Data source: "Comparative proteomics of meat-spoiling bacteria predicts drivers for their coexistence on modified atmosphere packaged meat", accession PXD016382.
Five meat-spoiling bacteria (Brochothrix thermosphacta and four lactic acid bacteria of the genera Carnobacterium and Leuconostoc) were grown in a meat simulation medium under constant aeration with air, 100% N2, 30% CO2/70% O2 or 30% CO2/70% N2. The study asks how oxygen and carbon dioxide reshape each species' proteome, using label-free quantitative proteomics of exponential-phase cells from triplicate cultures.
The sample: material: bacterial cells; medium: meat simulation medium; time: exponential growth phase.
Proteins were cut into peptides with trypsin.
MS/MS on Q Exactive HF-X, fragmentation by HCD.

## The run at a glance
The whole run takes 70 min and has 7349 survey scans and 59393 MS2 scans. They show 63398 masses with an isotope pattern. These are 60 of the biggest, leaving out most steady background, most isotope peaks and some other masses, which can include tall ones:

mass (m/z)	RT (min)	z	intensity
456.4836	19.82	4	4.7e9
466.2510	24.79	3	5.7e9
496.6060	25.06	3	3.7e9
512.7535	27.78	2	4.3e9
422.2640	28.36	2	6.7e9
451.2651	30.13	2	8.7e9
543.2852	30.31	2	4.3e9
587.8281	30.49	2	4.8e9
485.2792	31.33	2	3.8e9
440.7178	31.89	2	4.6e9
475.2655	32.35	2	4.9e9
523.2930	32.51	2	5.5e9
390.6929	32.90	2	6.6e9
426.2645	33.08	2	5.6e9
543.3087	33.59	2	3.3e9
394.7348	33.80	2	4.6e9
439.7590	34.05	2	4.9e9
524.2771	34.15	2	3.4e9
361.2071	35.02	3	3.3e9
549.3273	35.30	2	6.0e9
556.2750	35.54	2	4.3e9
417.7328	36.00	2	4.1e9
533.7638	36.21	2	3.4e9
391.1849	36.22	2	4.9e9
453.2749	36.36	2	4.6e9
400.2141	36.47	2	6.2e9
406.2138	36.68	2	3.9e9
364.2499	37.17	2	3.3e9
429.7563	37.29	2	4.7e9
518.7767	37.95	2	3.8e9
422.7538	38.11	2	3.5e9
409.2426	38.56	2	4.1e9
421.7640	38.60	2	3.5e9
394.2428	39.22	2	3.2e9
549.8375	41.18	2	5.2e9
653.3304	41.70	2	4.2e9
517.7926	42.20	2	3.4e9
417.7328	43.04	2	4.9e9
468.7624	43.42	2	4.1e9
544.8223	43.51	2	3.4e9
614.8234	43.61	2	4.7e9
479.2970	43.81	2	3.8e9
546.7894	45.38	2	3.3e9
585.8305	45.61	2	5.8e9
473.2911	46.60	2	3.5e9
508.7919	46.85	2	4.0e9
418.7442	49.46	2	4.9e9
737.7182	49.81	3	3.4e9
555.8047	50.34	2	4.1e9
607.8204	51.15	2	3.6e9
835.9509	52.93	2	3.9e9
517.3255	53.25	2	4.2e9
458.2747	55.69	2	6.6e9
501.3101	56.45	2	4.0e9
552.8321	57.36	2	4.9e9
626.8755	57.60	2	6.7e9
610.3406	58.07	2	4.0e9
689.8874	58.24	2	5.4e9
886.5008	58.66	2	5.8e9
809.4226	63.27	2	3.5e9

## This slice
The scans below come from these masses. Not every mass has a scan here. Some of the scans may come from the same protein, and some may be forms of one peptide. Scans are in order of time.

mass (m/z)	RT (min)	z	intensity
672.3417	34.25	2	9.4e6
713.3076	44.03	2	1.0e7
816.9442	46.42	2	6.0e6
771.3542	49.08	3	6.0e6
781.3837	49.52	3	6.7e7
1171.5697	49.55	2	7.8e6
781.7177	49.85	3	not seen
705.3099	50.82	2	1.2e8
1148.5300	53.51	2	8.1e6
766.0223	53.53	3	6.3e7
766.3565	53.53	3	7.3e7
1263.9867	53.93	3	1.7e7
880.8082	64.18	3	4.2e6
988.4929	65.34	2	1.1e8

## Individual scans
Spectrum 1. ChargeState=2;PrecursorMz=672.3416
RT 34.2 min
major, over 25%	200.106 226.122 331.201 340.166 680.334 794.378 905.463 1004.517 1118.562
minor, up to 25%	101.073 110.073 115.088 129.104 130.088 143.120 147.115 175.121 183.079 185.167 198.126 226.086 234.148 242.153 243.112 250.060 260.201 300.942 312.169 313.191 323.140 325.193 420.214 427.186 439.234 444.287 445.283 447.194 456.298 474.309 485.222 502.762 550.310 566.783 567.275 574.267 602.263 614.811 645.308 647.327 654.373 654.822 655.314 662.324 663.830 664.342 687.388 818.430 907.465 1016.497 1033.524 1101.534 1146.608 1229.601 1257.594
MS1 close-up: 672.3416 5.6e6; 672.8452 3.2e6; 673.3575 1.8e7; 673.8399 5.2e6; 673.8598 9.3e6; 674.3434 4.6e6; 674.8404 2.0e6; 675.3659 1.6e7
Peak annotations: imm. Q = 101.07 | y1-H2O = 129.10 | y1-NH3 = 130.09 | y1 = 147.12 | a2 = 198.13 | b2 = 226.12 | y2 = 234.15 | int QN = 243.11 | a3 = 312.17 | b3-NH3 = 323.14 | int NPI = 325.19 | b3 = 340.17 | y4 = 420.21 | int NPIN = 439.23 | int PYGE = 447.19 | y9++ = 502.76 | b5 = 550.31 | y11-H2O++ = 614.81 | b6-NH3 = 647.33 | y6-H2O = 662.32 | parent-NH3++ = 663.83 | y6 = 680.33 | y7 = 794.38 | y8 = 907.47 | y9 = 1004.52 | y10-NH3 = 1101.53 | y10 = 1118.56 | y11-NH3 = 1229.60
Call: PQNPINPYGESK, 99%
From: UDP-glucose 4-epimerase (galE, A0A9Q3XTH1)

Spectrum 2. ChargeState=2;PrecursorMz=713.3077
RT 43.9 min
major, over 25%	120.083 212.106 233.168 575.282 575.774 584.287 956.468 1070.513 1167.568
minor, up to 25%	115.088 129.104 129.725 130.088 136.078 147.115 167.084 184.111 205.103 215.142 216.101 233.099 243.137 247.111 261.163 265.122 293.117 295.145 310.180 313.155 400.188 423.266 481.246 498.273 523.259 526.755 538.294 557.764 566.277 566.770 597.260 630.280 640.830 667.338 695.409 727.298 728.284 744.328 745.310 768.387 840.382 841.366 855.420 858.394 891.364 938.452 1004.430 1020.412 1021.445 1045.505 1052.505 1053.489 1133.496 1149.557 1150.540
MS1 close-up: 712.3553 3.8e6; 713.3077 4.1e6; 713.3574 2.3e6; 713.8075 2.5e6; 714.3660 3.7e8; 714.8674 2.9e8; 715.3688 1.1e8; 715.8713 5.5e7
Peak annotations: imm. F = 120.08 | y1-H2O = 129.10 | y1-NH3 = 130.09 | imm. Y = 136.08 | y1 = 147.12 | a2 = 265.12 | b2 = 293.12 | y2 = 310.18 | y5 = 597.26 | y6-NH3 = 727.30 | y6 = 744.33 | y7 = 891.36 | y8 = 1020.41 | y9 = 1133.50
Call: EYIEM(ox)FGDDYK, 99%
From: UDP-glucose 4-epimerase (galE, A0A9Q3XTH1)

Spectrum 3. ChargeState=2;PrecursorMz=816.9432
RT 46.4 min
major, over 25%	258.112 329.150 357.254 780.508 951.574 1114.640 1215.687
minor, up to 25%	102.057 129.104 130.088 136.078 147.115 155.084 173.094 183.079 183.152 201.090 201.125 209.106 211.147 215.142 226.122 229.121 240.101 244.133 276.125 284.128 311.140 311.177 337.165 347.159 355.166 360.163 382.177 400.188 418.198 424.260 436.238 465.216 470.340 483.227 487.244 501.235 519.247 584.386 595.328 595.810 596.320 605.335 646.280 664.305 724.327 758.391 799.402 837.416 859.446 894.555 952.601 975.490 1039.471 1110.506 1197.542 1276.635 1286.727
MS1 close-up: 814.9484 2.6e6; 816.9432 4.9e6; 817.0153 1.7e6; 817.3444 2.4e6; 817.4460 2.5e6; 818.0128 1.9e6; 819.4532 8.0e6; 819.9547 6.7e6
Peak annotations: y1-H2O = 129.10 | y1-NH3 = 130.09 | imm. Y = 136.08 | y1 = 147.12 | int TA-H2O = 155.08 | int TA = 173.09 | int IP-CO = 183.15 | int IP = 211.15 | int TAA-H2O = 226.12 | int TAA = 244.13 | b3-H2O = 258.11 | b3 = 276.13 | int NPV = 311.18 | b4-H2O = 329.15 | b4 = 347.16 | y3 = 357.25 | b5-H2O = 400.19 | b5 = 418.20 | int PVNI = 424.26 | y4 = 470.34 | b6-H2O = 501.24 | b6 = 519.25 | y5 = 584.39 | b7-H2O = 664.31 | y7 = 780.51 | y8 = 894.56 | y9 = 951.57 | y10 = 1114.64 | y11 = 1215.69 | b13 = 1276.64 | y12 = 1286.73
Call: SSTAATYGNPVNIPIK, 99%
From: UDP-glucose 4-epimerase (galE, A0A9Q3XTH1)

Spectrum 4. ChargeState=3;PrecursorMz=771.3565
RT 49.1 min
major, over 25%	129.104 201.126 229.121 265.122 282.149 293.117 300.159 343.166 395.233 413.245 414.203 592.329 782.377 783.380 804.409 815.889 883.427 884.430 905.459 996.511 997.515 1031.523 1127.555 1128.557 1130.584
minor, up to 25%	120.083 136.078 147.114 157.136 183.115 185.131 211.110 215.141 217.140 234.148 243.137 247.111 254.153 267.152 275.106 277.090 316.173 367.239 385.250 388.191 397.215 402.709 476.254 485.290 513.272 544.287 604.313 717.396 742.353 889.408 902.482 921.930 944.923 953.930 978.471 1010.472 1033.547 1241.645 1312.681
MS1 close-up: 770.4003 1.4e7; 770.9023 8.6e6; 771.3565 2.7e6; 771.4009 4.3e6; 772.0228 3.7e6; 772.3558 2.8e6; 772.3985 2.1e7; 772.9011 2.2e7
Peak annotations: imm. F = 120.08 | imm. Y = 136.08 | a2 = 265.12 | b2-H2O = 275.11 | b2 = 293.12 | b3-H2O = 388.19 | y7++ = 402.71 | y5 = 592.33 | y13++ = 742.35 | y7 = 804.41 | y14++ = 815.89 | y15++ = 889.41 | y8 = 905.46 | y16-CH4SO++ = 921.93 | y16-H2O++ = 944.92 | y16++ = 953.93 | y17-CH4SO++ = 978.47 | y17++ = 1010.47 | y9 = 1033.55
Call: EYIEM(ox)FGDDYKTPDGFNVR, 99%
From: UDP-glucose 4-epimerase (galE, A0A9Q3XTH1)
Looks chimeric with: EVAIMITGDNVYSK, 2+, precursor 770.40. Ions: y1 = 147.11 | b2 = 229.12 | y2 = 234.15 | b3 = 300.16 | y3 = 397.22 | b4 = 413.25 | b5 = 544.29 | y7 = 782.38 | y8 = 883.43 | y9 = 996.51 | y10 = 1127.56

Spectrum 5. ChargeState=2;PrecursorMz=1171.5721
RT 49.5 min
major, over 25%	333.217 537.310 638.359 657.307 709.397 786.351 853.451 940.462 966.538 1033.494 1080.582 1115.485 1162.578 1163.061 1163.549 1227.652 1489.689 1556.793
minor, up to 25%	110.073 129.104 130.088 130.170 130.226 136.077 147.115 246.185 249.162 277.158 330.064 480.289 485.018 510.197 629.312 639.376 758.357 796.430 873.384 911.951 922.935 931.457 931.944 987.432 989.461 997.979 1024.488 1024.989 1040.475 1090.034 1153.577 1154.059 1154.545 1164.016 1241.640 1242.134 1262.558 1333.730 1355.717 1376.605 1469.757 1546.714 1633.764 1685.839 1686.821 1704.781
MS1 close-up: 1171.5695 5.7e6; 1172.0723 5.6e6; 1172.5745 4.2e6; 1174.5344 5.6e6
Peak annotations: imm. H = 110.07 | y1-H2O = 129.10 | y1-NH3 = 130.09 | imm. Y = 136.08 | y1 = 147.12 | y2 = 246.19 | a2 = 249.16 | b2 = 277.16 | y3 = 333.22 | y4 = 480.29 | y5 = 537.31 | a6 = 629.31 | y6 = 638.36 | b6 = 657.31 | y7 = 709.40 | a7 = 758.36 | b7 = 786.35 | y8 = 796.43 | y9 = 853.45 | b8 = 873.38 | y17++ = 911.95 | y18-H2O++ = 931.46 | y18-NH3++ = 931.94 | y18++ = 940.46 | y10 = 966.54 | b9 = 987.43 | y19-NH3++ = 989.46 | y19++ = 997.98 | y20-H2O++ = 1024.49 | y20-NH3++ = 1024.99 | y20++ = 1033.49 | b20-NH3++ = 1040.48 | y11 = 1080.58 | y21++ = 1090.03 | b10 = 1115.49 | parent-NH3++ = 1163.06 | y12 = 1227.65 | b11 = 1262.56 | y13 = 1355.72 | b12 = 1376.61 | y14 = 1469.76 | b13 = 1489.69 | b14 = 1546.71 | y15 = 1556.79 | y16 = 1685.84 | b16 = 1704.78
Call: YLADGHESNQFNLGSATGFSVK, 99%
From: UDP-glucose 4-epimerase (galE, A0A9Q3XTH1)

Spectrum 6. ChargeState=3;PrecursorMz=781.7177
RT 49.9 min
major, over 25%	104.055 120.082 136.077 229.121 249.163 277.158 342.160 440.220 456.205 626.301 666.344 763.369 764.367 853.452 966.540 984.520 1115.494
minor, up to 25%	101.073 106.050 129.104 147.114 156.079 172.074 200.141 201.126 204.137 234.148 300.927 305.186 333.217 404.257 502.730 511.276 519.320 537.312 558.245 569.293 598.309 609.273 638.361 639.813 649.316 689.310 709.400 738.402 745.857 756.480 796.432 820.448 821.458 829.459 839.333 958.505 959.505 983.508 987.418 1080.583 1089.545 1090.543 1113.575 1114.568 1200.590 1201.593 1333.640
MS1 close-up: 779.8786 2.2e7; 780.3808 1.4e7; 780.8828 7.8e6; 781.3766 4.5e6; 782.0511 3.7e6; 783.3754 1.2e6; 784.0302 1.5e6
Peak annotations: imm. Q = 101.07 | imm. F = 120.08 | y1-H2O = 129.10 | imm. Y = 136.08 | y1 = 147.11 | a2 = 249.16 | b2 = 277.16 | y3 = 333.22 | y5 = 537.31 | b10++ = 558.25 | y6 = 638.36 | y7 = 709.40 | y8 = 796.43 | y9 = 853.45 | y10 = 966.54 | b9 = 987.42 | y11 = 1080.58 | b10 = 1115.49
Call: YLADGHESNQFNLGSATGFSVK picked at isotope +1, 99%
From: UDP-glucose 4-epimerase (galE, A0A9Q3XTH1)

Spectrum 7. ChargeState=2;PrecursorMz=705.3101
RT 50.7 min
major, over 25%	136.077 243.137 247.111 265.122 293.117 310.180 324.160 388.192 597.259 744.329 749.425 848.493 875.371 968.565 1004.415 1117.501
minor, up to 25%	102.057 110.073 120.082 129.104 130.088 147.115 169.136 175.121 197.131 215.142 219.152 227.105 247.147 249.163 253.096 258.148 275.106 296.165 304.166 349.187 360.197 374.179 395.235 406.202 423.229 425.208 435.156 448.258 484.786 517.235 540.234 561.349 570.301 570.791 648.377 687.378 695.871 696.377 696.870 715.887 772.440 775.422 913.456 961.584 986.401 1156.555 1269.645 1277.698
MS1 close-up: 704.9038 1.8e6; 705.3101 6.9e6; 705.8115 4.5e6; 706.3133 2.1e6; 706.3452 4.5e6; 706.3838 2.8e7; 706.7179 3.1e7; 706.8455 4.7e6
Compared with scan 2, the neutral mass is about 16.00 Da lighter. Shared peaks include scan 2's b2, y1, y2, y5 and y6. Shifted by that mass: that scan's y7 to 875.37, y8 to 1004.42, y9 to 1117.50.
Peak annotations: a1 = 102.06 | imm. F = 120.08 | y1-H2O = 129.10 | y1-NH3 = 130.09 | imm. Y = 136.08 | y1 = 147.12 | int IE-CO = 215.14 | int IE = 243.14 | a2 = 265.12 | b2-H2O = 275.11 | b2 = 293.12 | y2 = 310.18 | int IEM = 374.18 | b3-H2O = 388.19 | b3 = 406.20 | y3 = 425.21 | int FGDD = 435.16 | b4-H2O = 517.24 | y4 = 540.23 | y5 = 597.26 | y6 = 744.33 | y7 = 875.37 | y8-H2O = 986.40 | y8 = 1004.42 | y9 = 1117.50
Call: EYIEMFGDDYK, 99%
From: UDP-glucose 4-epimerase (galE, A0A9Q3XTH1)

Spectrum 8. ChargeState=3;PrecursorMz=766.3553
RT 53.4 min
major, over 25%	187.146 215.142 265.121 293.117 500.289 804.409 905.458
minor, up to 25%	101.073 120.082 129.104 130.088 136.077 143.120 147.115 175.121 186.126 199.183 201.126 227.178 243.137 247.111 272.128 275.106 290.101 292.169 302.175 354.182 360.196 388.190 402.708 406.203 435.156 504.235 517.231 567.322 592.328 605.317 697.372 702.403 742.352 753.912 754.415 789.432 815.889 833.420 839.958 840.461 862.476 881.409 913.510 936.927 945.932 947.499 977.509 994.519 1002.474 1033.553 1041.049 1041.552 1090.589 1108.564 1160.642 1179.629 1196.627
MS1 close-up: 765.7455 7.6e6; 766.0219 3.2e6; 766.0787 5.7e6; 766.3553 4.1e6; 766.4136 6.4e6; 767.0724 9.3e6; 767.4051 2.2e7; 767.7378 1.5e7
Peak annotations: imm. F = 120.08 | imm. Y = 136.08 | y1 = 175.12 | int IE-CO = 215.14 | int IE = 243.14 | a2 = 265.12 | b2-H2O = 275.11 | int YK = 292.17 | b2 = 293.12 | y6++ = 354.18 | b3-H2O = 388.19 | y7++ = 402.71 | b3 = 406.20 | int FGDD = 435.16 | b4-H2O = 517.23 | y5 = 592.33 | y13++ = 742.35 | y7 = 804.41 | y14++ = 815.89 | y15++ = 881.41 | y8 = 905.46 | y16-H2O++ = 936.93 | y16++ = 945.93 | y17++ = 1002.47 | y9 = 1033.55 | y10 = 1196.63
Call: EYIEMFGDDYKTPDGFNVR picked at isotope +1, 99%
From: UDP-glucose 4-epimerase (galE, A0A9Q3XTH1)

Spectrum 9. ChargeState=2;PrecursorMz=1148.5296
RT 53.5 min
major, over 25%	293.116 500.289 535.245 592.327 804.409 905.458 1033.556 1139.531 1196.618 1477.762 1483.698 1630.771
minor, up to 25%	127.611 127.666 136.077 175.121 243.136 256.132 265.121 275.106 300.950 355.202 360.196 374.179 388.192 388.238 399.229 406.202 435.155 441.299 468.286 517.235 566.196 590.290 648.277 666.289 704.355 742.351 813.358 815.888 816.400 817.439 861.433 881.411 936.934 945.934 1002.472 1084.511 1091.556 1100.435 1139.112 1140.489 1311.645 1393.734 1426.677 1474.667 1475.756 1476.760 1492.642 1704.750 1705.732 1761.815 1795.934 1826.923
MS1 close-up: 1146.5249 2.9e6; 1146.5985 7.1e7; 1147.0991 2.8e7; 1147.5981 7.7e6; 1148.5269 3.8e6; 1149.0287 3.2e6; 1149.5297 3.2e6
Against scan 4, this peptide measures about 16.00 Da lighter. Shared peaks include that scan's b2, y5, y7, y8, y9, y13++ and y14++. Shifted by that mass, divided by the ion's charge: that scan's y15++ to 881.41, y16++ to 945.93, y17++ to 1002.47.
Peak annotations: imm. Y = 136.08 | y1 = 175.12 | int IE = 243.14 | a2 = 265.12 | b2-H2O = 275.11 | b2 = 293.12 | int IEM = 374.18 | b3-H2O = 388.19 | y3 = 388.24 | b3 = 406.20 | int FGDD = 435.16 | b4-H2O = 517.24 | b4 = 535.25 | y5 = 592.33 | b5-H2O = 648.28 | b5 = 666.29 | y13++ = 742.35 | y7 = 804.41 | b6 = 813.36 | y14++ = 815.89 | y15++ = 881.41 | y8 = 905.46 | y16-H2O++ = 936.93 | y16++ = 945.93 | y17++ = 1002.47 | y9 = 1033.56 | b9 = 1100.44 | parent-H2O++ = 1139.53 | y10 = 1196.62 | y11 = 1311.65 | y12 = 1426.68 | y13 = 1483.70 | b12 = 1492.64 | y14 = 1630.77 | y15 = 1761.82
Call: EYIEMFGDDYKTPDGFNVR, 99%
From: UDP-glucose 4-epimerase (galE, A0A9Q3XTH1)

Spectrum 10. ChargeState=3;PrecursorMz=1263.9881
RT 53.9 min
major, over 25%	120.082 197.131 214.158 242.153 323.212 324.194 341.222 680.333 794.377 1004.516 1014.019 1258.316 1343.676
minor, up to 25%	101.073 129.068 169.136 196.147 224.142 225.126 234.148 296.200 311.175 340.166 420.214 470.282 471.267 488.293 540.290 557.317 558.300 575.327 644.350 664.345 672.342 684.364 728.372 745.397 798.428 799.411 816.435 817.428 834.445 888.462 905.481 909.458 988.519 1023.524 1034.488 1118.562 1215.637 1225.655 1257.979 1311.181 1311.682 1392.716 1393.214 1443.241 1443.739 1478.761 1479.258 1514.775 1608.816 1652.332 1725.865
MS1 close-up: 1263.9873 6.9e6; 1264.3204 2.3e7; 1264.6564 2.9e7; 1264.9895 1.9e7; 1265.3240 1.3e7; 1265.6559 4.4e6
Compared with scan 1, the neutral mass is about 2446.27 Da heavier. Recurring here: that scan's y2, y4, y6, y7, y9 and y10.
Peak annotations: a1 = 101.07 | imm. F = 120.08 | int PV-CO = 169.14 | int PV = 197.13 | a2 = 214.16 | b2-H2O = 224.14 | b2-NH3 = 225.13 | y2 = 234.15 | b2 = 242.15 | int NPV = 311.18 | b3-H2O = 323.21 | b3-NH3 = 324.19 | int PQN = 340.17 | b3 = 341.22 | y4 = 420.21 | b4-H2O = 470.28 | b4-NH3 = 471.27 | b4 = 488.29 | b5-H2O = 557.32 | b5-NH3 = 558.30 | b5 = 575.33 | b6-H2O = 644.35 | int PQNPIN = 664.35 | y12++ = 672.34 | y6 = 680.33 | int PIKETD = 684.36 | b7-H2O = 745.40 | y7 = 794.38 | b8-H2O = 816.44 | b8 = 834.45 | b9-NH3 = 888.46 | b9 = 905.48 | b10-H2O = 988.52 | y9 = 1004.52 | y18++ = 1014.02 | y10 = 1118.56 | b23-NH3++ = 1215.64 | y22++ = 1225.66 | parent-H2O+++ = 1257.98 | parent-NH3+++ = 1258.32 | y24++ = 1311.18 | y24++ M+1 = 1311.68 | y12 = 1343.68 | y25++ = 1392.72 | y25++ M+1 = 1393.21 | y26++ = 1443.24 | y26++ M+1 = 1443.74 | y27++ = 1478.76 | y27++ M+1 = 1479.26
Call: QIVFSSTAATYGNPVNIPIKETDPQNPINPYGESK, 99%
From: UDP-glucose 4-epimerase (galE, A0A9Q3XTH1)

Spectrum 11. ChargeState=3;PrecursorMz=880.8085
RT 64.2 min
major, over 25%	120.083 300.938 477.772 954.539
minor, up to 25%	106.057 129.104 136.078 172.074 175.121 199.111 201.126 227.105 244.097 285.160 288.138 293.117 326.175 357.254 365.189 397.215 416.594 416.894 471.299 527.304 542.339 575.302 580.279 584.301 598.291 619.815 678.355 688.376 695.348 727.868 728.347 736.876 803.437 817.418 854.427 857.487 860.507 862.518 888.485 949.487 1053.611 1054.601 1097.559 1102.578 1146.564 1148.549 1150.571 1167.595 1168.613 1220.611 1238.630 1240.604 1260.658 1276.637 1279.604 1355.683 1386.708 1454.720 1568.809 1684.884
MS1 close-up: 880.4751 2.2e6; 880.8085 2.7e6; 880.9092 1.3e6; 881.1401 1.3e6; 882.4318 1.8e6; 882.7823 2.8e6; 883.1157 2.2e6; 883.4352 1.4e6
Peak annotations: imm. F = 120.08 | y1-H2O = 129.10 | int PE-CO = 199.11 | int SI = 201.13 | int PE = 227.11 | b2 = 244.10 | int VAN = 285.16 | int VPE = 326.18 | y3 = 357.25 | y4 = 471.30 | y9++ = 477.77 | y10++ = 527.30 | y5 = 542.34 | b10-H2O++ = 575.30 | b10++ = 584.30 | int PESVAN = 598.29 | b11++ = 619.82 | b6-H2O = 695.35 | b13-H2O++ = 727.87 | b13-NH3++ = 728.35 | b13++ = 736.88 | y8 = 857.49 | b8 = 949.49 | y9 = 954.54 | y10 = 1053.61 | b10-NH3 = 1150.57 | b10 = 1167.60 | b11-H2O = 1220.61 | b11 = 1238.63 | b13-H2O = 1454.72 | b14-NH3 = 1568.81 | b15 = 1684.88
Call: ENIEQVVHFAAFSIVPESVANPLK picked at isotope +2, 90%
From: UDP-glucose 4-epimerase (galE, A0A9Q3XTH1)

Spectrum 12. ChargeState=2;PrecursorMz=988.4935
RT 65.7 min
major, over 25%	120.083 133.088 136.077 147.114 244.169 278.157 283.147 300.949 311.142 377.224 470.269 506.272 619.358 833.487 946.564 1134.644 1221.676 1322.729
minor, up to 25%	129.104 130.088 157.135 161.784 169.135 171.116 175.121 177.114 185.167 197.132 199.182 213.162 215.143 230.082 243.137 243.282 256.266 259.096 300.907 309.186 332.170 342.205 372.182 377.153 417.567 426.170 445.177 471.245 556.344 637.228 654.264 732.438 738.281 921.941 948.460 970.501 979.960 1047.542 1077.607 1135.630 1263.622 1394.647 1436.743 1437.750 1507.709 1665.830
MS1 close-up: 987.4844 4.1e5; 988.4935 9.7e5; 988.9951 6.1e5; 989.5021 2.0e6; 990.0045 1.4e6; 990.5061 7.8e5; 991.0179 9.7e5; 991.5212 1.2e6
Peak annotations: imm. F = 120.08 | y1-H2O = 129.10 | y1-NH3 = 130.09 | imm. Y = 136.08 | y1 = 147.11 | int IT-H2O = 197.13 | int IT = 215.14 | int DN = 230.08 | int LE = 243.14 | y2 = 278.16 | a2 = 283.15 | b2 = 311.14 | int LEV = 342.21 | int FDN = 377.15 | y3 = 377.22 | b3 = 426.17 | y4 = 506.27 | y5 = 619.36 | b5-NH3 = 637.23 | b5 = 654.26 | y6 = 732.44 | b6-NH3 = 738.28 | y7 = 833.49 | y8 = 946.56 | parent-NH3++ = 979.96 | y9 = 1077.61 | y10 = 1134.64 | y11 = 1221.68 | y12 = 1322.73 | y13 = 1436.74 | y13 M+1 = 1437.75 | y15 = 1665.83
Call: YFDNNTSGMITLLEVMK, 99%
From: UDP-glucose 4-epimerase (galE, A0A9Q3XTH1)

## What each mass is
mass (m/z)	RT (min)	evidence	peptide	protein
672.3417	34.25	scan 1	PQNPINPYGESK	galE
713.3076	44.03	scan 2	EYIEM(ox)FGDDYK	galE
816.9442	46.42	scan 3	SSTAATYGNPVNIPIK	galE
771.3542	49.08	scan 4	EYIEM(ox)FGDDYKTPDGFNVR	galE
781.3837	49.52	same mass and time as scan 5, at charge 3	YLADGHESNQFNLGSATGFSVK	galE
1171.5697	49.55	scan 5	YLADGHESNQFNLGSATGFSVK	galE
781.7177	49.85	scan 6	YLADGHESNQFNLGSATGFSVK picked at isotope +1	galE
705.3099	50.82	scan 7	EYIEMFGDDYK	galE
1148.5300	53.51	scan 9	EYIEMFGDDYKTPDGFNVR	galE
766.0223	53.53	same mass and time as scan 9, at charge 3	EYIEMFGDDYKTPDGFNVR	galE
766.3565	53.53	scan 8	EYIEMFGDDYKTPDGFNVR picked at isotope +1	galE
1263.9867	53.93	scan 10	QIVFSSTAATYGNPVNIPIKETDPQNPINPYGESK	galE
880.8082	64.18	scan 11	ENIEQVVHFAAFSIVPESVANPLK picked at isotope +2	galE
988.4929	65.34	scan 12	YFDNNTSGMITLLEVMK	galE

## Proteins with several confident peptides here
- Scans 1, 2, 3, 4, 5, 6, 7, 8, 9, 10, 11 and 12: 8 peptides of UDP-glucose 4-epimerase (galE, A0A9Q3XTH1). These scans cover residues 65-105, 111-145, 203-221 and 239-260 of its 330 residues.